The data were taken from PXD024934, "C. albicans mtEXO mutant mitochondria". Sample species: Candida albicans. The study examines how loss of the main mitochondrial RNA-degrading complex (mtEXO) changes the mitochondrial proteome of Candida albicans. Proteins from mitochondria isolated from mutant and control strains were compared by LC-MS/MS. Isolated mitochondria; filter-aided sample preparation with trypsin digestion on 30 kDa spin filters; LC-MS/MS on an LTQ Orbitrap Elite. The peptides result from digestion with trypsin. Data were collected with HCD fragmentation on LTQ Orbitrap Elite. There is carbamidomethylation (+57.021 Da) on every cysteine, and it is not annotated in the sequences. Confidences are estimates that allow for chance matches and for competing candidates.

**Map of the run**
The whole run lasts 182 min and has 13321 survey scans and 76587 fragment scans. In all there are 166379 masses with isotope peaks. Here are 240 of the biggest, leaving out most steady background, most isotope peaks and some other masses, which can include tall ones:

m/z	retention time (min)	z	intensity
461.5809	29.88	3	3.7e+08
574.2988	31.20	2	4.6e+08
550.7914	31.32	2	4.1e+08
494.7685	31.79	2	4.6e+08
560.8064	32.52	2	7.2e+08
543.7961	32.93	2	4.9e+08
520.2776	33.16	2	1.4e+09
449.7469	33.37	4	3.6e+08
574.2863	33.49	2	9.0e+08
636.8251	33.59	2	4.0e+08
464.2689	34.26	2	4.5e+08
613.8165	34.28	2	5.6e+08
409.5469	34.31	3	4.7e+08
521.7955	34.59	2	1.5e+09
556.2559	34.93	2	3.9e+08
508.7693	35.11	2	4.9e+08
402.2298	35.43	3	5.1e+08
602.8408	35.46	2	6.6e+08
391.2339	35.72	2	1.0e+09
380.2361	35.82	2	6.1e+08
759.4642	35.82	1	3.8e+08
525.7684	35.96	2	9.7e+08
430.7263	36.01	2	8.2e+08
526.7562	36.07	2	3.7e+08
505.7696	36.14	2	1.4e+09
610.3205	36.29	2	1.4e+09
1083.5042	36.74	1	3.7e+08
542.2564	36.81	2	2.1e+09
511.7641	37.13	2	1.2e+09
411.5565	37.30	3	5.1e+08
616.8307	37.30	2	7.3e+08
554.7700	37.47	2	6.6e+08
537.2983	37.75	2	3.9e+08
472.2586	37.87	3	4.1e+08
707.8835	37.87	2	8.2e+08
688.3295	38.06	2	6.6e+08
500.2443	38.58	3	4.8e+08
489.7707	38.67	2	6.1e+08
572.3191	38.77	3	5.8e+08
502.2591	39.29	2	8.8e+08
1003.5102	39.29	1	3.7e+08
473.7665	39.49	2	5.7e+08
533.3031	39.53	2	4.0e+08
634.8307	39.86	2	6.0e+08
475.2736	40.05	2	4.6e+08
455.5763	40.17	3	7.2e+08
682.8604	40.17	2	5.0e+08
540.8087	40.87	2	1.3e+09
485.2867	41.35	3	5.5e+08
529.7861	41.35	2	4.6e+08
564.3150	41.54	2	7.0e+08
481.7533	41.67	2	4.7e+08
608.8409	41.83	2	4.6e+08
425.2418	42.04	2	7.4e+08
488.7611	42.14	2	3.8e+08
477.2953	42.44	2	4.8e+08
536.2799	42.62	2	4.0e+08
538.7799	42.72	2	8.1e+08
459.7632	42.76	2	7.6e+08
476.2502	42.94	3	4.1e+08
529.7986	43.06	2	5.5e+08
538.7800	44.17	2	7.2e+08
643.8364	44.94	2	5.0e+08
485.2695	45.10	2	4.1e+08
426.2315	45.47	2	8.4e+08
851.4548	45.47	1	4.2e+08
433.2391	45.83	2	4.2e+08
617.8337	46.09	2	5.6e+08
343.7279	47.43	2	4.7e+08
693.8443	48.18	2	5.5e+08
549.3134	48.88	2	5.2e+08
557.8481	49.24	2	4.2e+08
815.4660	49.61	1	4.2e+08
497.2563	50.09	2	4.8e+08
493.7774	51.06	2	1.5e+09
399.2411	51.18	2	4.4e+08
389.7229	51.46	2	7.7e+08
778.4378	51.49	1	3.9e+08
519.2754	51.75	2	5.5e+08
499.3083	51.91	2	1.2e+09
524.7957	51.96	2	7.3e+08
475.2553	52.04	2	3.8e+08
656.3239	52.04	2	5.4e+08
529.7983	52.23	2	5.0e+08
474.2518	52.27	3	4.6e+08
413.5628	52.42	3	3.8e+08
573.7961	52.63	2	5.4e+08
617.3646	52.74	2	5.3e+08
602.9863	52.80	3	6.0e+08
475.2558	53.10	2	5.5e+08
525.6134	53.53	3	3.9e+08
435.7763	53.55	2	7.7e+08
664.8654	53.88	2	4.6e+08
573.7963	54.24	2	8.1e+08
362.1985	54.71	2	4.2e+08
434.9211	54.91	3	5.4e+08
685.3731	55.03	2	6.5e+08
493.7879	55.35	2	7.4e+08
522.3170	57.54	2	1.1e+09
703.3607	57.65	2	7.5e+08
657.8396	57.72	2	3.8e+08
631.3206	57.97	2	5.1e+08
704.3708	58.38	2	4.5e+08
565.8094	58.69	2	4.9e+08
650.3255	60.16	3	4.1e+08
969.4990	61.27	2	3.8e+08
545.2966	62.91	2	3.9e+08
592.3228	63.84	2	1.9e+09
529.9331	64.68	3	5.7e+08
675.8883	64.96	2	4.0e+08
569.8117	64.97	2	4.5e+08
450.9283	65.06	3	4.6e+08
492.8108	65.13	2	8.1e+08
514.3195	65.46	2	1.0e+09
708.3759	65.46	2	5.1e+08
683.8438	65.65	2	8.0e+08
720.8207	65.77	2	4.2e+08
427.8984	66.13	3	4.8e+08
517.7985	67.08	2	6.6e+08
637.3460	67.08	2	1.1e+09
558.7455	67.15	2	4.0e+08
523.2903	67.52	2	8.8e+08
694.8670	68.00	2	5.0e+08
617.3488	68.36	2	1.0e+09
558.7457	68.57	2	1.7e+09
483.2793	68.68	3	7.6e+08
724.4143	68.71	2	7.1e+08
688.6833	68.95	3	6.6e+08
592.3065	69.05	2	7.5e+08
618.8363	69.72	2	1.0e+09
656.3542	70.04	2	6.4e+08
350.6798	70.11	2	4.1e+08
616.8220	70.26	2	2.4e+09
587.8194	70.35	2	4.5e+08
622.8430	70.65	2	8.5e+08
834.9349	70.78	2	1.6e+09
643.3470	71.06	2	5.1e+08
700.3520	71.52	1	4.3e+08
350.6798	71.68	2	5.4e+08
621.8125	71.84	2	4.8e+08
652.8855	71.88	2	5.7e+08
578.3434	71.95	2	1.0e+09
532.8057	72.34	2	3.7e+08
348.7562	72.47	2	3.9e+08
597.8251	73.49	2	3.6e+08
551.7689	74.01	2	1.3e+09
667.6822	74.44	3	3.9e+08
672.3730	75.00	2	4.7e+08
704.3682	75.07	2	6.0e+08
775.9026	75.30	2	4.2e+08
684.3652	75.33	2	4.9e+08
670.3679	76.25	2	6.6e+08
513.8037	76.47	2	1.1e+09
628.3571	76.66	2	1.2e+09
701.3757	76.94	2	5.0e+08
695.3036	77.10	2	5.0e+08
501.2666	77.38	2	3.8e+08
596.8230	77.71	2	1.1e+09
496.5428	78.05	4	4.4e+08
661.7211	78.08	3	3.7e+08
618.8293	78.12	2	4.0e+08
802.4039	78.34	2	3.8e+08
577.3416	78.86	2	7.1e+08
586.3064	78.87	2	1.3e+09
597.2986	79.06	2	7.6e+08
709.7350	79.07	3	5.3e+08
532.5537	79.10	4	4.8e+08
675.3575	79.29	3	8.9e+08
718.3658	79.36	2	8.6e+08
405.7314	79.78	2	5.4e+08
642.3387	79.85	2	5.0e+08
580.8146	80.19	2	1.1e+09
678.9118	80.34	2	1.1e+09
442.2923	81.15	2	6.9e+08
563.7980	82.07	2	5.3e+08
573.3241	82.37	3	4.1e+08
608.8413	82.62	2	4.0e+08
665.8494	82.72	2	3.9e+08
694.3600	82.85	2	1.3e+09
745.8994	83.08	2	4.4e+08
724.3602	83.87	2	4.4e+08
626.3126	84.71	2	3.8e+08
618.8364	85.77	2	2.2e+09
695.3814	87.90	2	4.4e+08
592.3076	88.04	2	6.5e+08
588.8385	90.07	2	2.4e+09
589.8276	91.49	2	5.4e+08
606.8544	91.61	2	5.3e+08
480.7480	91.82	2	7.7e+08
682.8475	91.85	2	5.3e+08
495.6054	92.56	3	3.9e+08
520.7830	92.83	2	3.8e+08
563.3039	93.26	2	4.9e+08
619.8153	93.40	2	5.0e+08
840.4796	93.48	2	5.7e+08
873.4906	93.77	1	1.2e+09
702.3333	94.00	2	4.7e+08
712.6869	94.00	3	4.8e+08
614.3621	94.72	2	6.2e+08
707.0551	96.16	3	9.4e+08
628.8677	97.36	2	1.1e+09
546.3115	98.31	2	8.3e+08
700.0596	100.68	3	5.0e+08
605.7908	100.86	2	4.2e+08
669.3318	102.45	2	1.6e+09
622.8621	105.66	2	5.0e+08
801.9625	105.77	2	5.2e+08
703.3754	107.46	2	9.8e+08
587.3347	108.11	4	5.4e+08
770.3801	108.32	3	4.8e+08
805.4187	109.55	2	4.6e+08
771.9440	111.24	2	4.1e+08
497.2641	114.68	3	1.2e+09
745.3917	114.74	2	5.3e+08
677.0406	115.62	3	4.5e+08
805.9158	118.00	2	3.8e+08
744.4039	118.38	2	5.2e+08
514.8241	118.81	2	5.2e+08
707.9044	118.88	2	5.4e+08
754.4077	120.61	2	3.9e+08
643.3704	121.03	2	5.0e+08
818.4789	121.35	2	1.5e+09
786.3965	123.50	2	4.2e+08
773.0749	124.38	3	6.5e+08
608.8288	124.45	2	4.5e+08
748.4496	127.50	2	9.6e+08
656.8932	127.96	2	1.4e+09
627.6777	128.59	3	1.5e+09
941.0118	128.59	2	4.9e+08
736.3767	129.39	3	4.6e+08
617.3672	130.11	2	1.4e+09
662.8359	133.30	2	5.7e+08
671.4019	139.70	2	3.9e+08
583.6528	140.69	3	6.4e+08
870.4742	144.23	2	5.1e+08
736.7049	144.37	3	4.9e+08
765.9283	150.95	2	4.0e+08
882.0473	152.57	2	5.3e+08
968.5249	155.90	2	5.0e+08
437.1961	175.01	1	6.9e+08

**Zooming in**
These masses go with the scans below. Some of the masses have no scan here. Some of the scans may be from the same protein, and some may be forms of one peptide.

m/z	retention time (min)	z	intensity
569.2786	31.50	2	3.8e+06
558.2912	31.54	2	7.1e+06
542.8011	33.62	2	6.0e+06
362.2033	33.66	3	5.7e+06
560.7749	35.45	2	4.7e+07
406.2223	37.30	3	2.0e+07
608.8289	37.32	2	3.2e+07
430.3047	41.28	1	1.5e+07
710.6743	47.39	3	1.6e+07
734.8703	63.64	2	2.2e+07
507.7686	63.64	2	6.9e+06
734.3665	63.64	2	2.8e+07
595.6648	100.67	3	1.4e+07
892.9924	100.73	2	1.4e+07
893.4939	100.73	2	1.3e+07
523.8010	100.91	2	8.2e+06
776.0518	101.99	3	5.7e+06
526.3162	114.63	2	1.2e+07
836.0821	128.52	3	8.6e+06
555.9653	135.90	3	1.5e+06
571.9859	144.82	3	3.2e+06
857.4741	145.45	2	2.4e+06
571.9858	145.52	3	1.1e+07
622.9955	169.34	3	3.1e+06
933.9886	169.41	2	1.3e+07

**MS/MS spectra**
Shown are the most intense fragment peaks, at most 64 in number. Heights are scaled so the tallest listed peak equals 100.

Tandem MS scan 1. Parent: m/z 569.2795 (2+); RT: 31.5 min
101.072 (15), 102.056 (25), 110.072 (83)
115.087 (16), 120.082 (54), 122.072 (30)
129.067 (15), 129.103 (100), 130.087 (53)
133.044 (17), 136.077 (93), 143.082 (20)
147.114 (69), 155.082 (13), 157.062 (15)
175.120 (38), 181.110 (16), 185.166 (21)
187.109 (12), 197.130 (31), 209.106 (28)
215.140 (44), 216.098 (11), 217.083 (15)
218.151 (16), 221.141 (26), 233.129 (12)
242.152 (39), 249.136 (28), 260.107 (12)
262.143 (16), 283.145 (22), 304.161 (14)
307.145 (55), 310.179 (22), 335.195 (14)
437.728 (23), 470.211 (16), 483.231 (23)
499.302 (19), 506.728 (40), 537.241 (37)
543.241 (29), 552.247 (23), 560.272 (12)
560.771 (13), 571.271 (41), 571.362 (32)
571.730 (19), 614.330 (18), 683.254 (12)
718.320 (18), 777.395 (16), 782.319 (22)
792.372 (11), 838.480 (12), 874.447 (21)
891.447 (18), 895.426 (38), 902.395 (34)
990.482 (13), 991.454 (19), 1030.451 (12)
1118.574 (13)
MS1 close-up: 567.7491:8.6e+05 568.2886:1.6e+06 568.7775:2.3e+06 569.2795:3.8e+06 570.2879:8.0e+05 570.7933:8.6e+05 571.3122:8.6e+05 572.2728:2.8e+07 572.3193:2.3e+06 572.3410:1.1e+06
Call: AAVIVDNM[+15.9949]CK as its M+1 isotope - fairly high, 85% or another sequence or form - very low, 15%
Source protein: Elongation factor 3 (CEF3, P25997)
Fragment matches: a2 115.087; y1-H2O 129.103; y1-NH3 130.087; imm. C(cam) 133.044; b2 143.082; y1 147.114; b3 242.152; y2 307.145; y5 683.254; y6-CH4SO 718.320; y6 782.319

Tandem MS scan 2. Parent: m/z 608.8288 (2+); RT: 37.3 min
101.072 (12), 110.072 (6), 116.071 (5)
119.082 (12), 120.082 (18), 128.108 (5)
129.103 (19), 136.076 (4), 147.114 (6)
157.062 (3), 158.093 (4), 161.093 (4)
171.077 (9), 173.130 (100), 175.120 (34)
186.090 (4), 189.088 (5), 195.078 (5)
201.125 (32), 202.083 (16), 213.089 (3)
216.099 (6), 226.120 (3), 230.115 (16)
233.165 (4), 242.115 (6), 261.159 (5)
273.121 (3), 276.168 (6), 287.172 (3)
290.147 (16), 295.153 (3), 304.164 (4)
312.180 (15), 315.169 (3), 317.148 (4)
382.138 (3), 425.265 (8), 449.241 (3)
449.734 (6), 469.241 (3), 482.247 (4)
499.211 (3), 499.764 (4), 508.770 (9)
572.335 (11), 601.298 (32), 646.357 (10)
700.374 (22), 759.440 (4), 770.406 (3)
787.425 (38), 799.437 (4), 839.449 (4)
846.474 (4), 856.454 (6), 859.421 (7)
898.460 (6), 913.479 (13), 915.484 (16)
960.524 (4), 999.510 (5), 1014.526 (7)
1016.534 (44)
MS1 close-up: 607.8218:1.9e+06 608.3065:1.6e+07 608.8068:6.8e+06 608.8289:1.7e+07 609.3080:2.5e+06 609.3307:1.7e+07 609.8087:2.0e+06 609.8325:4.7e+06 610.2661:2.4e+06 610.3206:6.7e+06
Call: TVTQSQFIHR - high, 99%
Source protein: SAM complex subunit (SAM50, A0A1D8PKC1)
Fragment matches: imm. Q 101.072; imm. H 110.072; imm. F 120.082; y1-NH3 158.093; a2 173.130; y1 175.120; b2 201.125; int. QS 216.099; int. TQ 230.115; int. FI-CO 233.165; int. FI 261.159; y2-NH3 295.153; y2 312.180; int. TQS 317.148; y3 425.265; y7-H2O++ 449.241; y7-NH3++ 449.734; y8-H2O++ 499.764; y8++ 508.770; y4 572.335; y6-NH3 770.406; y6 787.425; y7-NH3 898.460; y7 915.484; y8-NH3 999.510; y8 1016.534
Probable co-eluting peptide: SNTGGVVPVDDR/2 at m/z 608.30, with b2 202.083; y2 290.147; y5 601.298; y7 799.437; y8 856.454; y9 913.479; y10 1014.526

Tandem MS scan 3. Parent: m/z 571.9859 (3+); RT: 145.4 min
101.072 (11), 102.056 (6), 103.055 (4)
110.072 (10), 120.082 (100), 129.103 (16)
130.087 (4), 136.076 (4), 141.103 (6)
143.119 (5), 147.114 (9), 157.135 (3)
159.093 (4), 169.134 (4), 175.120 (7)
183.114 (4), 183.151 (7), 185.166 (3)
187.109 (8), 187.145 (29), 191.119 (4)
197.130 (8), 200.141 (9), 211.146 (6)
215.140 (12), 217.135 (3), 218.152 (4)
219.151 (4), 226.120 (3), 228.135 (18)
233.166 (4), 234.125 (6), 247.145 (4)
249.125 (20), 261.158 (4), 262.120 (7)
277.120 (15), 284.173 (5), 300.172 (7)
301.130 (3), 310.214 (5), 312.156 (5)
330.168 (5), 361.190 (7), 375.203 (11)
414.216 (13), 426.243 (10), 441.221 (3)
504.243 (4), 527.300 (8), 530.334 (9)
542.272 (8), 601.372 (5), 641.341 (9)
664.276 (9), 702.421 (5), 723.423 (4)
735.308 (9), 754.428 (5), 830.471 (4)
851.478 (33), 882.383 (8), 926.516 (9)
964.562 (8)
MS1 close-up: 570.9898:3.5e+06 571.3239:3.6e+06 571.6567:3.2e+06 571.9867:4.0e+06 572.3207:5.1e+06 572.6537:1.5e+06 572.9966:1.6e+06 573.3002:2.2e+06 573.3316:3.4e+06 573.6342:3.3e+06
Call: FELNFVLPLVTHER - high, 99%
Source protein: SAM complex subunit (SAM50, A0A1D8PKC1)
Fragment matches: imm. E 102.056; imm. H 110.072; imm. F 120.082; y1 175.120; a2 249.125; b2 277.120; int. VLP 310.214; int. NFV 361.190; int. LNF 375.203; y7++ 426.243; y3 441.221; b4 504.243; y4 542.272; y5 641.341; y6 754.428; y7 851.478; y8 964.562

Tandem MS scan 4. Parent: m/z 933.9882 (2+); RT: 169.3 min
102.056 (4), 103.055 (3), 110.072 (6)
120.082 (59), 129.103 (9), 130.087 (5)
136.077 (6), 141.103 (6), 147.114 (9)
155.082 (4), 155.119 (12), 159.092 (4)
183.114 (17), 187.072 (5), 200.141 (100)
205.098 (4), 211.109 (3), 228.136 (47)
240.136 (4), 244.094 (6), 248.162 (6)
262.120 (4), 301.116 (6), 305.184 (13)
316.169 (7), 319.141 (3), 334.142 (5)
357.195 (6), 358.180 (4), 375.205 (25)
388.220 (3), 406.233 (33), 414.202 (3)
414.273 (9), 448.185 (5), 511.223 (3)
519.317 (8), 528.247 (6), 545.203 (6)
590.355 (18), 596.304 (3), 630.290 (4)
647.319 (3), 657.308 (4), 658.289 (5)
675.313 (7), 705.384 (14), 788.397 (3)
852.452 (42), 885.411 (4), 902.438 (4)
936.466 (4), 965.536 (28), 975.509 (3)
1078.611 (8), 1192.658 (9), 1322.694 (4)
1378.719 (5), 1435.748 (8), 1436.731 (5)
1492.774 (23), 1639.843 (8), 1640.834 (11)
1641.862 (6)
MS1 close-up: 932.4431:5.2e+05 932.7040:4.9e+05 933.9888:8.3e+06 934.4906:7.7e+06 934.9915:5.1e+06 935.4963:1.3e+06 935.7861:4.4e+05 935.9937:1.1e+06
Call: NLFGGGENLIFDAITGTK - high, 99%
Source protein: SAM complex subunit (SAM50, A0A1D8PKC1)
Fragment matches: imm. E 102.056; imm. F 120.082; y1-H2O 129.103; y1-NH3 130.087; y1 147.114; int. GE 187.072; a2 200.141; int. FG 205.098; b2-NH3 211.109; b2 228.136; int. EN 244.094; y2 248.162; int. FGG 262.120; int. GEN 301.116; y3 305.184; int. FGGG 319.141; int. FDA 334.142; b3-H2O 357.195; b3-NH3 358.180; b3 375.205; y4-H2O 388.220; y4 406.233; int. GENL 414.202; y5 519.317; y6 590.355; a7 647.319; b7-H2O 657.308; b7-NH3 658.289; b7 675.313; y7 705.384; y8 852.452; b9-NH3 885.411; b9 902.438; y9 965.536; y10 1078.611; y11 1192.658; y13 1378.719; y14 1435.748; y15 1492.774; y16 1639.843; y16 iso1 1640.834

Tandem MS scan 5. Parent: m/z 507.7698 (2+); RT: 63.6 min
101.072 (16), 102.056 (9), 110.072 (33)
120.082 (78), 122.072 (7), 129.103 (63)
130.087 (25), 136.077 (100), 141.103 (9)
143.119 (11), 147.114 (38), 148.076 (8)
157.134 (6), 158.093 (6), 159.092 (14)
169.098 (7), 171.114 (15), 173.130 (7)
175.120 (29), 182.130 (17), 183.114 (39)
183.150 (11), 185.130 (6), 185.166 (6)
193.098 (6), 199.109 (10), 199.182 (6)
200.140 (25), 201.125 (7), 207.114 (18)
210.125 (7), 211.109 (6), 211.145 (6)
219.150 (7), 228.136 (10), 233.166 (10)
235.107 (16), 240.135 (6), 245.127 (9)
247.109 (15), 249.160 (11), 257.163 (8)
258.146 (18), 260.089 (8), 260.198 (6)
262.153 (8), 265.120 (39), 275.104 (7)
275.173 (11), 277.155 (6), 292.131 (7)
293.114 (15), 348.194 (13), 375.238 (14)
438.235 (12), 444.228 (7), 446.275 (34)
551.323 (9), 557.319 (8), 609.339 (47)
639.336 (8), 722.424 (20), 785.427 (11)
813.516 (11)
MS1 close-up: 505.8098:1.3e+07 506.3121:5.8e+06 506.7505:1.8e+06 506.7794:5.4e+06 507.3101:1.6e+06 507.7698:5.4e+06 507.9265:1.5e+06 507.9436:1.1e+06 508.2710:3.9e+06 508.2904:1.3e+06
Call: EYIYAISR - high, 99%
Source protein: Svp26p (CAALFM_C111600WA, A0A1D8PF69)
Fragment matches: a1 102.056; imm. Y 136.077; y1-NH3 158.093; y1 175.120; y2-NH3 245.127; y2 262.153; a2 265.120; b2-H2O 275.104; b2 293.114; int. IYA 348.194; y3 375.238; y4 446.275; y5 609.339; y6 722.424

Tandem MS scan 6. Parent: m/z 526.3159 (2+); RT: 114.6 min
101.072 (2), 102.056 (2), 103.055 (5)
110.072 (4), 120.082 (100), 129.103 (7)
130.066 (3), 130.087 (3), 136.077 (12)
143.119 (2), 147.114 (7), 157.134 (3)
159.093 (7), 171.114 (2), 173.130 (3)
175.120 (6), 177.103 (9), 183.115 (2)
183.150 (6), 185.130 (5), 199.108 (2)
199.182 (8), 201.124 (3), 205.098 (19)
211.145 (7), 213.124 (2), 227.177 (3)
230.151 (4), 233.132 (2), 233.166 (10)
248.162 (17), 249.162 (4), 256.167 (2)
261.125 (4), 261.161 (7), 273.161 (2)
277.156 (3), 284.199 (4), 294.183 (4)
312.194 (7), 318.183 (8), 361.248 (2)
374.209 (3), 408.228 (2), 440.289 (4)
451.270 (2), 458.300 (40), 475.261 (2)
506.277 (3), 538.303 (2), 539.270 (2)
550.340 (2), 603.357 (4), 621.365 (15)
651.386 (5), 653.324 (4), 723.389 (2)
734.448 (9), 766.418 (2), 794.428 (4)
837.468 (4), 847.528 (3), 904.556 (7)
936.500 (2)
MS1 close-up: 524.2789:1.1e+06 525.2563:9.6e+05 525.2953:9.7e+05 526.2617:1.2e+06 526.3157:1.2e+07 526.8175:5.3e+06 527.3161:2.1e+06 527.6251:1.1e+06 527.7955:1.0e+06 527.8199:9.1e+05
Call: FGLLYPLTK - high, 99%
Source protein: SAM complex subunit (SAM50, A0A1D8PKC1)
Fragment matches: imm. F 120.082; y1-H2O 129.103; y1-NH3 130.087; imm. Y 136.077; int. GL-CO 143.119; y1 147.114; int. GL 171.114; a2 177.103; int. PL-CO 183.150; int. LL-CO 199.182; b2 205.098; int. PL 211.145; int. LL 227.177; y2-H2O 230.151; int. YP-CO 233.132; y2 248.162; int. LY-CO 249.162; int. YP 261.125; int. LY 277.156; int. GLL 284.199; int. PLT-H2O 294.183; int. PLT 312.194; b3 318.183; y3 361.248; int. LYP 374.209; y4-H2O 440.289; y4 458.300; int. YPLT 475.261; y5-H2O 603.357; y5 621.365; y6 734.448; y7 847.528; y8 904.556

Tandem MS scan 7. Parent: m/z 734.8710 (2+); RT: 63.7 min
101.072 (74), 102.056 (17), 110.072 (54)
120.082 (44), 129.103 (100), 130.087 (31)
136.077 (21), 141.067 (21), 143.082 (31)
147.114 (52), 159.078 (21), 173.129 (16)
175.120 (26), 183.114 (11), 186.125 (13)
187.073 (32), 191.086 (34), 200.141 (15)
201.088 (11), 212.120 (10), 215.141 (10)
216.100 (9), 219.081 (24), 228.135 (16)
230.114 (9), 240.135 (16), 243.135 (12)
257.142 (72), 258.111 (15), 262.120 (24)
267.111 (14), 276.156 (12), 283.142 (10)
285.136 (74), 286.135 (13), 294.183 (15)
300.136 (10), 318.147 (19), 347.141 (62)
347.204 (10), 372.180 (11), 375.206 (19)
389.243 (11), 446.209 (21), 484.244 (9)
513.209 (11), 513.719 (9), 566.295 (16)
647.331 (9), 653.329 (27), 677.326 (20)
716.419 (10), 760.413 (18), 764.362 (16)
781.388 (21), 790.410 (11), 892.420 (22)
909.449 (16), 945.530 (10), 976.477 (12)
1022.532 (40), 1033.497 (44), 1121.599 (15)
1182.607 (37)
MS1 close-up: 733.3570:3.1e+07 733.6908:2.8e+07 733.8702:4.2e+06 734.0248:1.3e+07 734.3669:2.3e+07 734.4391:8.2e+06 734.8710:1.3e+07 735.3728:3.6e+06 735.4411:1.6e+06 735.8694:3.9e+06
Call: SMQVLQQSGSQFK as its M+1 isotope - high, 99%
Source protein: SAM complex subunit (SAM50, A0A1D8PKC1)
Fragment matches: imm. Q 101.072; imm. F 120.082; y1-H2O 129.103; y1-NH3 130.087; y1 147.114; a2 191.086; b2 219.081; y2 294.183; b3 347.141; b4 446.209; y5 566.295; y6 653.329; y7-NH3 764.362; y7 781.388; y8-NH3 892.420; y8 909.449; y9 1022.532; y10 1121.599

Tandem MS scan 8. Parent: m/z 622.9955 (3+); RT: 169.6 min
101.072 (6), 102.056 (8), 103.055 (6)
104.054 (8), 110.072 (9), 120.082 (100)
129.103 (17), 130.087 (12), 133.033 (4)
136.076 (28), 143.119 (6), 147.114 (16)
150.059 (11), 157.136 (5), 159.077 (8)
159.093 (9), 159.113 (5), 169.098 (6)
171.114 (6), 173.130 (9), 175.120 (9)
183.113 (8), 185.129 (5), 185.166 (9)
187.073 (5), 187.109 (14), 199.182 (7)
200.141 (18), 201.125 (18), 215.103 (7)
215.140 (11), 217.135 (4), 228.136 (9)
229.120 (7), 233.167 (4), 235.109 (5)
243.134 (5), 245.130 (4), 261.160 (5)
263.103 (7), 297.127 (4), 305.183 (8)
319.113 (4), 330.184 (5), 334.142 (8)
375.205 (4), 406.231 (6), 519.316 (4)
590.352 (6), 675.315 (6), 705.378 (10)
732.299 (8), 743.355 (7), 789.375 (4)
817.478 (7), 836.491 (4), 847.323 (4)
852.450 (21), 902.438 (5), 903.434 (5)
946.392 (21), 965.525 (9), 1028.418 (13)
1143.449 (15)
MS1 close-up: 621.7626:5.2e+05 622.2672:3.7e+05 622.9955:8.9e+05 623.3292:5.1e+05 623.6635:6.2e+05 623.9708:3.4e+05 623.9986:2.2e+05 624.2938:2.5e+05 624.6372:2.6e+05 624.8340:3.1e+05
The same neutral mass as scan 4, at another charge and at about the same time. Recurring here: scan 4's y1, y3, y4, y5, y6, y7, y8 and y9.
Call: NLFGGGENLIFDAITGTK - high, 99%
Source protein: SAM complex subunit (SAM50, A0A1D8PKC1)
Fragment matches: imm. E 102.056; imm. F 120.082; y1-H2O 129.103; y1-NH3 130.087; y1 147.114; a2 200.141; b2 228.136; y3 305.183; int. FDA 334.142; b3 375.205; y4 406.231; y5 519.316; y6 590.352; b7 675.315; y7 705.378; y8 852.450; b9 902.438; b9 iso1 903.434; y9 965.525

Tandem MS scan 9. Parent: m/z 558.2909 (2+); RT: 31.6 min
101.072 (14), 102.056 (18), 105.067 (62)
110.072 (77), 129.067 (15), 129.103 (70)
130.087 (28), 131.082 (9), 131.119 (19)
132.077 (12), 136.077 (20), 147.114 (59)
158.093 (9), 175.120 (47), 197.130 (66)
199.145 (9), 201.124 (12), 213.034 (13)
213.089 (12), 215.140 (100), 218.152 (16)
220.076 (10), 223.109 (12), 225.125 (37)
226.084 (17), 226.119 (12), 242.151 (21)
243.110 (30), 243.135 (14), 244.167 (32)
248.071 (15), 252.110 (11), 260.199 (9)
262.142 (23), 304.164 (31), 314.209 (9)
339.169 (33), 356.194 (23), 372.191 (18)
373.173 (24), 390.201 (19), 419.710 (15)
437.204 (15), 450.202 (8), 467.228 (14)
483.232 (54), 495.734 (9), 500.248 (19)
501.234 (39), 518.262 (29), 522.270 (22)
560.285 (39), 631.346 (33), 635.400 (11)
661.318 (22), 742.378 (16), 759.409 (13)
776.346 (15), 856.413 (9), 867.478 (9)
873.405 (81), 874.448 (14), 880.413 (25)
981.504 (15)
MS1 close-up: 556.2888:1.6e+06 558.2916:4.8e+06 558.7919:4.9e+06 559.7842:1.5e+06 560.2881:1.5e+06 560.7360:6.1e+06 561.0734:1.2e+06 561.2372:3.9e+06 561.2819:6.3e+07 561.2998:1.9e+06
Call: ELNQLQQDK - high, 99%
Source protein: SAM complex subunit (SAM50, A0A1D8PKC1)
Fragment matches: imm. Q 101.072; a1 102.056; y1-H2O 129.103; y1-NH3 130.087; y1 147.114; a2 215.140; b2-H2O 225.125; b2 243.135; y2 262.142; b3-H2O 339.169; int. LNQ 356.194; y3-H2O 372.191; y3-NH3 373.173; y3 390.201; b4-H2O 467.228; y4-H2O 500.248; y4-NH3 501.234; y4 518.262; y5 631.346; y6-NH3 742.378; y6 759.409

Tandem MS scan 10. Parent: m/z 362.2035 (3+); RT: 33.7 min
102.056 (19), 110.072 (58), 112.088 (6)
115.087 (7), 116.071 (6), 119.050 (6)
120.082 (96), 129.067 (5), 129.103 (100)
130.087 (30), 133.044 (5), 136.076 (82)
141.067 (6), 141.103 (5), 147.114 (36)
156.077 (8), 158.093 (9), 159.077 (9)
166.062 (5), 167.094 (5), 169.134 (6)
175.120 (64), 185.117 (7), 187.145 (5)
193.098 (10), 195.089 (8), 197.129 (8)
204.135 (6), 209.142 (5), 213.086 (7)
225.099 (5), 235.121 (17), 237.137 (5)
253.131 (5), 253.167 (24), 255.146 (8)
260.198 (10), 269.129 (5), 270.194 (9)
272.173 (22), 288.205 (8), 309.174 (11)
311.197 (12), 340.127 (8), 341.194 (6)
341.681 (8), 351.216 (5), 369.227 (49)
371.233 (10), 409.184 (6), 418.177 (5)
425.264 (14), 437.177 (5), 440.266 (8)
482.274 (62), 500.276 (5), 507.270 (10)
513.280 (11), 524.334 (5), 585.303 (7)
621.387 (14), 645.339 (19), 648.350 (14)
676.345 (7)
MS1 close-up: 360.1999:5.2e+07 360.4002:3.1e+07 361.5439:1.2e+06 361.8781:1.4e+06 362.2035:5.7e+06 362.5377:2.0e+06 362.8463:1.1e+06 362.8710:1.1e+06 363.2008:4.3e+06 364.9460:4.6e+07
Call: LRPDYAPPR - high, 99%
Source protein: Svp26p (CAALFM_C111600WA, A0A1D8PF69)
Fragment matches: imm. R-NH3 112.088; imm. Y 136.076; y1-NH3 158.093; y1 175.120; y3++ 185.117; b2-NH3 253.167; y2-NH3 255.146; b2 270.194; y2 272.173; y3-H2O 351.216; y3 369.227; y4 440.266; b4 482.274; b5 645.339

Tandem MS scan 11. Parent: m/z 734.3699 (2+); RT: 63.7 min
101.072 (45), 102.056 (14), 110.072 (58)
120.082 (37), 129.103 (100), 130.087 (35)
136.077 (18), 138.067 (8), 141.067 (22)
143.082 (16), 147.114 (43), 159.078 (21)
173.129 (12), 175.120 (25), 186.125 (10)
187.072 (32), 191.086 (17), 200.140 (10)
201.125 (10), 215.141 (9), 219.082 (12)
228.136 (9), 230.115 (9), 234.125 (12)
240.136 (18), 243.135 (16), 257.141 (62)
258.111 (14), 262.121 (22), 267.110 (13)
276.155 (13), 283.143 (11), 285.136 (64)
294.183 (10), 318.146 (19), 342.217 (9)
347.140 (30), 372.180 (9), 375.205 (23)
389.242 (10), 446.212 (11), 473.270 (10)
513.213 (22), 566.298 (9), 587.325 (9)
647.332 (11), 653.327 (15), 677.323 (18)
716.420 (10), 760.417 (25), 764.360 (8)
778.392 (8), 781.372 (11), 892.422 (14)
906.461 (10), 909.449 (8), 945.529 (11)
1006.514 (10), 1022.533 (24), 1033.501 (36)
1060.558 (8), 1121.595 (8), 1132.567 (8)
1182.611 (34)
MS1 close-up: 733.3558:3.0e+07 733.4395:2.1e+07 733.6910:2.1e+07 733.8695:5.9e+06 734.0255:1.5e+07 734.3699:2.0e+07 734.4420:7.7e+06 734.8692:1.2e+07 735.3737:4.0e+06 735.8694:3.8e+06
Call: SMQVLQQSGSQFK - high, 99%
Source protein: SAM complex subunit (SAM50, A0A1D8PKC1)
Fragment matches: imm. Q 101.072; imm. F 120.082; y1-H2O 129.103; y1-NH3 130.087; y1 147.114; a2 191.086; b2 219.082; y2 294.183; b3 347.140; b4 446.212; y5 566.298; y6 653.327; y7-NH3 764.360; y8-NH3 892.422; y8 909.449; y9 1022.533; y10 1121.595

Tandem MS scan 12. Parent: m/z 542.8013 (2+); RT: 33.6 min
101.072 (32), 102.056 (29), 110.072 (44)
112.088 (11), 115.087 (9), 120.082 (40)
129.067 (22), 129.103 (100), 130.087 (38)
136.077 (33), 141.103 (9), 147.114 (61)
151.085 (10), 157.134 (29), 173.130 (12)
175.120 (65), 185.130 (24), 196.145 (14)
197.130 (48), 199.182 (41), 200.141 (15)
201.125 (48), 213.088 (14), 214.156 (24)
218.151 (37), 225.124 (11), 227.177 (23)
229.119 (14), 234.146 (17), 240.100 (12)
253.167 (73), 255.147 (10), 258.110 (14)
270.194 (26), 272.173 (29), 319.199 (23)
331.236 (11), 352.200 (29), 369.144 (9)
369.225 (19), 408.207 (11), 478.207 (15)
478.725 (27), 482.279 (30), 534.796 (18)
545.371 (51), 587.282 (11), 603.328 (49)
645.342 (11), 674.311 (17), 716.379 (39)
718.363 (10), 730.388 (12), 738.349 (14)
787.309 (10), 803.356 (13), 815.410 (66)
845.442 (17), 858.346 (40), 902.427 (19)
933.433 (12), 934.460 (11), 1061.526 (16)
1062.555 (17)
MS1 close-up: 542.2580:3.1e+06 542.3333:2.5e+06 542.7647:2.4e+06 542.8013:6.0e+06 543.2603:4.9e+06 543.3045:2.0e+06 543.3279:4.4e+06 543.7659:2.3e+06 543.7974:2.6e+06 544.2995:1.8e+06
The same neutral mass as scan 10, in a different charge state and at about the same time. Recurring here: that scan's b2, b4, b5, y1, y2 and y3.
Call: LRPDYAPPR - high, 99%
Source protein: Svp26p (CAALFM_C111600WA, A0A1D8PF69)
Fragment matches: imm. R-NH3 112.088; imm. Y 136.077; y1 175.120; b2-NH3 253.167; y2-NH3 255.147; b2 270.194; y2 272.173; y3-NH3 352.200; y3 369.225; y7++ 408.207; b4 482.279; y5 603.328; b5 645.342; b6 716.379; y6 718.363; y7 815.410

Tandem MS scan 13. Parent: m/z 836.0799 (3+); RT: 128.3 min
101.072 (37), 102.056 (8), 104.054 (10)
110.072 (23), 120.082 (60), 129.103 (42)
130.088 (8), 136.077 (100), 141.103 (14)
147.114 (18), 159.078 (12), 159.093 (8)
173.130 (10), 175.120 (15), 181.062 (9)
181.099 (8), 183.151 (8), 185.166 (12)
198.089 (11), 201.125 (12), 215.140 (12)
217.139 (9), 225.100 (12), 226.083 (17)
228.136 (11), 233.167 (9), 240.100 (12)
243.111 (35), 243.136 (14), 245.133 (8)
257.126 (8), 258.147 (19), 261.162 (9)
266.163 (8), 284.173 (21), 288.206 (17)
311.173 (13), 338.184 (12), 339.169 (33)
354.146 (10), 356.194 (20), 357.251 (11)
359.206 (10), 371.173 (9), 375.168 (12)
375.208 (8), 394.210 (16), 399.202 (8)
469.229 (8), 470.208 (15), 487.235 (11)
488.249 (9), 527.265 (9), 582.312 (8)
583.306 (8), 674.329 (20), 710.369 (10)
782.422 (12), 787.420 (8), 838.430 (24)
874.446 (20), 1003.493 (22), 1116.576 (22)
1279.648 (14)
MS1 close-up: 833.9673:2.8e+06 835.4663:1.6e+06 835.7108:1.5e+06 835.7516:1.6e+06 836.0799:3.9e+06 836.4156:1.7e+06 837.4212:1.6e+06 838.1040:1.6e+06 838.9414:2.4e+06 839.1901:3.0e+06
Call: QNLMIQQNQQYLESLFQDHK as its M+1 isotope - low, 60% or QNLMIQQN[+0.9840]QQYLESLFQDHK - very low, 25% or QNLMIQQNQ[+0.9840]QYLESLFQDHK - very low, 5% or QNLMIQQNQQ[+0.9840]YLESLFQDHK - very low, 5%
Source protein: SAM complex subunit (SAM50, A0A1D8PKC1)
Fragment matches (top candidate): a1 101.072; imm. E 102.056; imm. M 104.054; imm. H 110.072; imm. F 120.082; y1-H2O 129.103; y1-NH3 130.088; imm. Y 136.077; y1 147.114; int. SL-CO 173.130; int. SL 201.125; int. LE-CO 215.140; int. LM-CO 217.139; b2-H2O 225.100; b2-NH3 226.083; int. NL 228.136; int. LF-CO 233.167; b2 243.111; int. LE 243.136; int. LM 245.133; int. QQ 257.126; int. LF 261.162; y2-H2O 266.163; y2 284.173; b3-H2O 338.184; b3-NH3 339.169; b3 356.194; y6++ 394.210; y3 399.202; b4-H2O 469.229; b4-NH3 470.208; b4 487.235; y4 527.265; b5-H2O 582.312; y5 674.329; b6-H2O 710.369; y6 787.420; b7-H2O 838.430; y7 874.446; y8 1003.493; y9 1116.576; y10 1279.648

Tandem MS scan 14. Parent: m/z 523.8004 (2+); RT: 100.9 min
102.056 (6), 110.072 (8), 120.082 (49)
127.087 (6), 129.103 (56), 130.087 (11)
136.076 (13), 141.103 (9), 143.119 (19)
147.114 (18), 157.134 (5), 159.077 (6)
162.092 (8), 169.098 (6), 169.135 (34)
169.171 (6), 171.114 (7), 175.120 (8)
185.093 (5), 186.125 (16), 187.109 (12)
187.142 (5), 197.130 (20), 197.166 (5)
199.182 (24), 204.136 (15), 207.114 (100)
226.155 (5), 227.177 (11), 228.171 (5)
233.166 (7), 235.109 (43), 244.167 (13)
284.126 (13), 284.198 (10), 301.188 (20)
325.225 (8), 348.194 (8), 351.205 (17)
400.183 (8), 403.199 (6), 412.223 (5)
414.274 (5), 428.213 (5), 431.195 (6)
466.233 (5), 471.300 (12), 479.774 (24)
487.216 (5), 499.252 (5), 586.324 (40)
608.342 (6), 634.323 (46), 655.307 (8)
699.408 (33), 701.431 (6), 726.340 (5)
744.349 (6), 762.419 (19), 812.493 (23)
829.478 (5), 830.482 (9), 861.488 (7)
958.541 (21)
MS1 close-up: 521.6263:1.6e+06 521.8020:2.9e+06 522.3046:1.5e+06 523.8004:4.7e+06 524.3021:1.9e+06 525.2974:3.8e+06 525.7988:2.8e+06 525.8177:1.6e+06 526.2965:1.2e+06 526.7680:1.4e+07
Call: SFLLN[+0.9840]GLGPK - high, 99%
Source protein: SAM complex subunit (SAM50, A0A1D8PKC1)
Fragment matches: imm. F 120.082; y1-H2O 129.103; y1-NH3 130.087; y1 147.114; a2 207.114; y2-H2O 226.155; b2 235.109; y2 244.167; y3 301.188; b3 348.194; y4 414.274; y5 471.300; y6 586.324; y7 699.408; y8 812.493

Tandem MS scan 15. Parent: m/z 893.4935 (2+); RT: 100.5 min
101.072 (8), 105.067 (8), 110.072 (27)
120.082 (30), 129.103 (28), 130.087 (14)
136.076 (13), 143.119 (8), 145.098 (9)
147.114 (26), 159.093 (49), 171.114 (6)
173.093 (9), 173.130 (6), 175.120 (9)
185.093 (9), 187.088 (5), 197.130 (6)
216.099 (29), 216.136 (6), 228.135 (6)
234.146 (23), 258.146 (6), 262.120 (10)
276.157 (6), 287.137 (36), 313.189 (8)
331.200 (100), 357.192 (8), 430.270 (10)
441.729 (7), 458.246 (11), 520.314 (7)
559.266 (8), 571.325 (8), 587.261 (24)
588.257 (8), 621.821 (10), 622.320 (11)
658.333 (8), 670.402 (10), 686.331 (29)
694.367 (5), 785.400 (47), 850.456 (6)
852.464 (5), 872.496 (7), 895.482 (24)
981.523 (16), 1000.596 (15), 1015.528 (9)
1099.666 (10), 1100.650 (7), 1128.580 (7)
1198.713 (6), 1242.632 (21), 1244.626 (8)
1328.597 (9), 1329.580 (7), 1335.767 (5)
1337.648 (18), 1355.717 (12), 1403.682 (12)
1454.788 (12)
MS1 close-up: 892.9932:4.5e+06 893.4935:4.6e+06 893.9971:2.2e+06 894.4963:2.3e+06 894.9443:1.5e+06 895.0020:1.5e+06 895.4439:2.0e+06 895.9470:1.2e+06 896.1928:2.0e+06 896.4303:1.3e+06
Call: SQAYHVVPVFNIVPSK as its M+1 isotope - high, 99%
Source protein: SAM complex subunit (SAM50, A0A1D8PKC1)
Fragment matches: imm. Q 101.072; imm. H 110.072; imm. F 120.082; y1-H2O 129.103; y1-NH3 130.087; imm. Y 136.076; y1 147.114; int. PS 185.093; int. VP 197.130; b2 216.099; y2-H2O 216.136; int. NI 228.135; y2 234.146; int. FN 262.120; b3 287.137; y3-H2O 313.189; y3 331.200; y4 430.270; b8++ 441.729; int. PVFN 458.246; a5 559.266; int. PVFNI 571.325; b5 587.261; b11++ 621.821; b11++ iso1 622.320; a6 658.333; b6 686.331; b7 785.400; b9 981.523; y9 1000.596; y10 1099.666; b11 1242.632; b12 1355.717; b13 1454.788

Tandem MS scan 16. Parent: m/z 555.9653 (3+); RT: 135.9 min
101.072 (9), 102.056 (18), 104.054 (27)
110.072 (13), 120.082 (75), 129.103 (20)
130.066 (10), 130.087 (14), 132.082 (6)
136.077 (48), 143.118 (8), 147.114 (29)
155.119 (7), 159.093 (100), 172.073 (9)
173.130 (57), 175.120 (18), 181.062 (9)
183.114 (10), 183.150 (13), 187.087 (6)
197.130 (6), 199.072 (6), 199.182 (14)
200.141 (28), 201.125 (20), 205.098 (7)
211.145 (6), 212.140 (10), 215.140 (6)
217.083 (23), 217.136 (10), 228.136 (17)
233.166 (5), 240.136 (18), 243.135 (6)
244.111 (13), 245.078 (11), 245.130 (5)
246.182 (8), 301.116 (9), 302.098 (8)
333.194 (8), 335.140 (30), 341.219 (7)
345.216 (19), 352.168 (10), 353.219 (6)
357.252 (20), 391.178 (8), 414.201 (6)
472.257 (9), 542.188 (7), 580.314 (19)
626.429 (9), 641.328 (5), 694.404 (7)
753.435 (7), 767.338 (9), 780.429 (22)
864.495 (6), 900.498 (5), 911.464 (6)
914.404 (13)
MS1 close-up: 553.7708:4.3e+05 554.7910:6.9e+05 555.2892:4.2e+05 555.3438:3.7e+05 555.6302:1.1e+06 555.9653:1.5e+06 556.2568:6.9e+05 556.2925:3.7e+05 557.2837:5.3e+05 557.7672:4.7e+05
Call: NLLNGEIMSLGNYVK as its M+1 isotope - high, 99%
Source protein: SAM complex subunit (SAM50, A0A1D8PKC1)
Fragment matches: imm. E 102.056; imm. M 104.054; y1-H2O 129.103; y1-NH3 130.087; imm. Y 136.077; y1 147.114; a2 200.141; b2 228.136; y2 246.182; int. NGE 301.116; b3 341.219; int. LNGE 414.201; y5 580.314; b6 641.328; y7 780.429; y8 911.464

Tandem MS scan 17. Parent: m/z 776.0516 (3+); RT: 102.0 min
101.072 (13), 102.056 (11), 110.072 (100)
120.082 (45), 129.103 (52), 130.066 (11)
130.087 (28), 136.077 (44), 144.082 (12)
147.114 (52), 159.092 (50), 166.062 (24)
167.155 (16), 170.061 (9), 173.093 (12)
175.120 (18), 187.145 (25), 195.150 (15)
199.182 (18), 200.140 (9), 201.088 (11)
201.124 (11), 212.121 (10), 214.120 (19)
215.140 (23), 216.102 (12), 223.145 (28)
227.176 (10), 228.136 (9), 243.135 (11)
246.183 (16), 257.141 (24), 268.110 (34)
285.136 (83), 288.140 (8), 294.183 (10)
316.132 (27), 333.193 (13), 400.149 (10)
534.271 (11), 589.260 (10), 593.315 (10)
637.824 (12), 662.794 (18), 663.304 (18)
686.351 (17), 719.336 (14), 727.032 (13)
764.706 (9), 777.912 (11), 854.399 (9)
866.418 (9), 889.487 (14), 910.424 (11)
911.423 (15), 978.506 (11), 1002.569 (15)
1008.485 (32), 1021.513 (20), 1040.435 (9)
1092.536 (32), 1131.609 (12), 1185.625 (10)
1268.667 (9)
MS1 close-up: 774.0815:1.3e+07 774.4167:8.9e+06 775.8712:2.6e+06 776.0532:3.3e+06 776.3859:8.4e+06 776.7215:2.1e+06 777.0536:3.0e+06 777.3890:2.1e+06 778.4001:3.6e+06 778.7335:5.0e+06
Call: FHGDITCLNHEIILENSWK - high, 99%
Source protein: SAM complex subunit (SAM50, A0A1D8PKC1)
Fragment matches: imm. E 102.056; imm. H 110.072; imm. F 120.082; y1-H2O 129.103; y1-NH3 130.087; y1 147.114; imm. W 159.092; int. IT-CO 187.145; int. II-CO 199.182; int. LN-CO 200.140; int. IT 215.140; int. II 227.176; int. LN 228.136; int. EI 243.135; a2 257.141; b2 285.136; y2 333.193; y4 534.271; b10-H2O++ 589.260; b11++ 662.794; b12++ 719.336; y18+++ 727.032; y7 889.487; y8 1002.569; y17++ 1021.513; y9 1131.609; y10 1268.667

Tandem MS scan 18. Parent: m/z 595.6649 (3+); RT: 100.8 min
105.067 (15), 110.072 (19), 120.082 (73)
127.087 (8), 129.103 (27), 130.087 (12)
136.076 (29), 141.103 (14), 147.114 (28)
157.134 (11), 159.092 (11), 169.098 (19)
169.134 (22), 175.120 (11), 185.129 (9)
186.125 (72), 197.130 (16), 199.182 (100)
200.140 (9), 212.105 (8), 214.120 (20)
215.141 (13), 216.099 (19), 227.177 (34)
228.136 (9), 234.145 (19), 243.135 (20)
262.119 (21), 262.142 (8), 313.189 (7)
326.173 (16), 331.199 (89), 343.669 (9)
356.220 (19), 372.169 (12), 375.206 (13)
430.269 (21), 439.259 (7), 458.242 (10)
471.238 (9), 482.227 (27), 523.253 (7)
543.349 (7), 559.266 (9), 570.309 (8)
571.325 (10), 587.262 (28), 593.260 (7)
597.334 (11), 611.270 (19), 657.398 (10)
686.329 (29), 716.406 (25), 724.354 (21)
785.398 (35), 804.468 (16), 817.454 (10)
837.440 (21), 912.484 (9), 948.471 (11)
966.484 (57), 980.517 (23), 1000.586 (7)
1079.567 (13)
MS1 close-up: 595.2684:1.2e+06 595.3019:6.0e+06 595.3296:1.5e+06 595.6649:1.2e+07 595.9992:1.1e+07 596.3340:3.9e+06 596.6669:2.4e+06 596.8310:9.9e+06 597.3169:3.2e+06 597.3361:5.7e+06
Call: SQAYHVVPVFNIVPSK - high, 99%
Source protein: SAM complex subunit (SAM50, A0A1D8PKC1)
Fragment matches: imm. H 110.072; imm. F 120.082; y1-H2O 129.103; y1-NH3 130.087; imm. Y 136.076; y1 147.114; b2 216.099; y2 234.145; y3-H2O 313.189; y3 331.199; b6++ 343.669; int. AYH 372.169; int. FNI 375.206; y4 430.269; int. PVFN 458.242; int. AYHV 471.238; y5 543.349; a5 559.266; int. PVFNI 571.325; b5 587.262; y6 657.398; b6 686.329; b7 785.398; y7 804.468; y9 1000.586

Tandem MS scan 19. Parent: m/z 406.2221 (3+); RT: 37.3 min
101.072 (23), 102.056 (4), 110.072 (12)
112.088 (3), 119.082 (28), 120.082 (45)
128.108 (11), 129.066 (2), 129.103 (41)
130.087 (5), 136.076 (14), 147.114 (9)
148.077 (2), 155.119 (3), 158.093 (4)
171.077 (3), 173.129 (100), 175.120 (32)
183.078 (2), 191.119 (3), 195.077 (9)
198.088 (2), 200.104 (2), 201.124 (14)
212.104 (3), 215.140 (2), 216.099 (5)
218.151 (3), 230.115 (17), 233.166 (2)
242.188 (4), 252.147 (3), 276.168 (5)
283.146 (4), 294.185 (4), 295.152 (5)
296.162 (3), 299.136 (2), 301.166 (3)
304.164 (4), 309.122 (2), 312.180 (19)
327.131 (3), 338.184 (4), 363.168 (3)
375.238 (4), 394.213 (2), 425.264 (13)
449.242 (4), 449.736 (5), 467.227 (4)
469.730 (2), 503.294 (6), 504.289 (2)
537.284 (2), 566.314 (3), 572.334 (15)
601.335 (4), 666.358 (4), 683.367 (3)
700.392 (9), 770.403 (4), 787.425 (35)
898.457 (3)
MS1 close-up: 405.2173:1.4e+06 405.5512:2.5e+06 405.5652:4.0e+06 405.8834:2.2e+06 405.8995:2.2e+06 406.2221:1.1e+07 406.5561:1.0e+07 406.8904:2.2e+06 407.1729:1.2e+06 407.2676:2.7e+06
The same neutral mass as scan 2, in a different charge state and at about the same time. Recurring here: that scan's b2, y1, y2, y3, y4 and y6.
Call: TVTQSQFIHR - high, 99%
Source protein: SAM complex subunit (SAM50, A0A1D8PKC1)
Fragment matches: imm. Q 101.072; imm. H 110.072; imm. R-NH3 112.088; imm. F 120.082; y1-NH3 158.093; a2 173.129; y1 175.120; int. QS-H2O 198.088; b2 201.124; int. TQ-H2O 212.104; int. QS 216.099; int. TQ 230.115; y2-NH3 295.152; y2 312.180; int. SQF 363.168; y6++ 394.213; y3 425.264; y7-H2O++ 449.242; y7-NH3++ 449.736; y4 572.334; y5-NH3 683.367; y5 700.392; y6-NH3 770.403; y6 787.425; y7-NH3 898.457

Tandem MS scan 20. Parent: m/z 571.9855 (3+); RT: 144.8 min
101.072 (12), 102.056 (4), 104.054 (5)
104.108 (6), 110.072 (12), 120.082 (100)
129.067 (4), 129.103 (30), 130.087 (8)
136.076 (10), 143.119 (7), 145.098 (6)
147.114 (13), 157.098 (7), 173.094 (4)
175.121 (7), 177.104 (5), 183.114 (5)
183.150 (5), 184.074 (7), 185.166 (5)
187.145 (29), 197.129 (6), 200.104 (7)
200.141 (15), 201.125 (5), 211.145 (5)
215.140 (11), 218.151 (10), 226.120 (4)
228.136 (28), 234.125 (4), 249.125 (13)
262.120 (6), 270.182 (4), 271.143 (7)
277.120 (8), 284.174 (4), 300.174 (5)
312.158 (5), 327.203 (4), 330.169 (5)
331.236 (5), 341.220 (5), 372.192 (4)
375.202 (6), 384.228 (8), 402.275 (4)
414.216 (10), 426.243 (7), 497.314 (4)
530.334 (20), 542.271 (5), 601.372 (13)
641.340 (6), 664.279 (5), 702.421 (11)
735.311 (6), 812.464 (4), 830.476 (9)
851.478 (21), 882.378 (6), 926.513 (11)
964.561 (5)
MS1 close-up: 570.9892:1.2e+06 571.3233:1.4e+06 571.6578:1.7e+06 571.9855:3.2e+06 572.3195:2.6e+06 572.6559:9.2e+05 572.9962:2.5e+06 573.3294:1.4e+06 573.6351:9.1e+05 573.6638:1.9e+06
The same precursor as scan 3. The peaks in common include scan 3's b2, y1, y4, y5, y7, y7++ and y8.
Call: FELNFVLPLVTHER - fairly high, 90%
Source protein: SAM complex subunit (SAM50, A0A1D8PKC1)
Fragment matches: imm. E 102.056; imm. H 110.072; imm. F 120.082; y1 175.121; a2 249.125; b2 277.120; b3-H2O 372.192; int. LNF 375.202; y7++ 426.243; y4 542.271; y5 641.340; y7 851.478; y8 964.561

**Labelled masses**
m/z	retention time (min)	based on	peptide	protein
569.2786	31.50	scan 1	AAVIVDNM[+15.9949]CK as its M+1 isotope	CEF3
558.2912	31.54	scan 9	ELNQLQQDK	SAM50
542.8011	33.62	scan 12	LRPDYAPPR	Svp26p (A0A1D8PF69)
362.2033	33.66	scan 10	LRPDYAPPR	Svp26p (A0A1D8PF69)
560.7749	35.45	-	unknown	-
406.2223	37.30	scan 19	TVTQSQFIHR	SAM50
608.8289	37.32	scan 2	TVTQSQFIHR	SAM50
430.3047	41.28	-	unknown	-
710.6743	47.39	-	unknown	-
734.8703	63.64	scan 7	SMQVLQQSGSQFK as its M+1 isotope	SAM50
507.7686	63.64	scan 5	EYIYAISR	Svp26p (A0A1D8PF69)
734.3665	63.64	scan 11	SMQVLQQSGSQFK	SAM50
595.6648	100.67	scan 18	SQAYHVVPVFNIVPSK	SAM50
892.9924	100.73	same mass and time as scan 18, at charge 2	SQAYHVVPVFNIVPSK	SAM50
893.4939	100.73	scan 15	SQAYHVVPVFNIVPSK as its M+1 isotope	SAM50
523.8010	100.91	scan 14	SFLLN[+0.9840]GLGPK	SAM50
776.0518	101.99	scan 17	FHGDITCLNHEIILENSWK	SAM50
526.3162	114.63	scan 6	FGLLYPLTK	SAM50
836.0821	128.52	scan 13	QNLMIQQNQQYLESLFQDHK as its M+1 isotope (uncertain)	SAM50
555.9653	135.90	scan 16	NLLNGEIMSLGNYVK as its M+1 isotope	SAM50
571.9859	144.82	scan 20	FELNFVLPLVTHER	SAM50
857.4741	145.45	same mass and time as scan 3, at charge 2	FELNFVLPLVTHER	SAM50
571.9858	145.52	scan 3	FELNFVLPLVTHER	SAM50
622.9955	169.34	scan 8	NLFGGGENLIFDAITGTK	SAM50
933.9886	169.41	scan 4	NLFGGGENLIFDAITGTK	SAM50

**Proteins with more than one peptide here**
- Scans 2, 3, 4, 6, 7, 8, 9, 11, 13, 14, 15, 16, 17, 18, 19 and 20: 11 peptides of SAM complex subunit (SAM50, A0A1D8PKC1). These scans cover residues 36-64, 92-106, 139-154, 179-196, 248-266, 275-287, 336-345, 359-367, 387-396 and 478-491 of its 507 residues.
- Scans 5, 10 and 12: 2 peptides of Svp26p (CAALFM_C111600WA, A0A1D8PF69). These scans cover residues 126-134 and 193-200 of its 215 residues.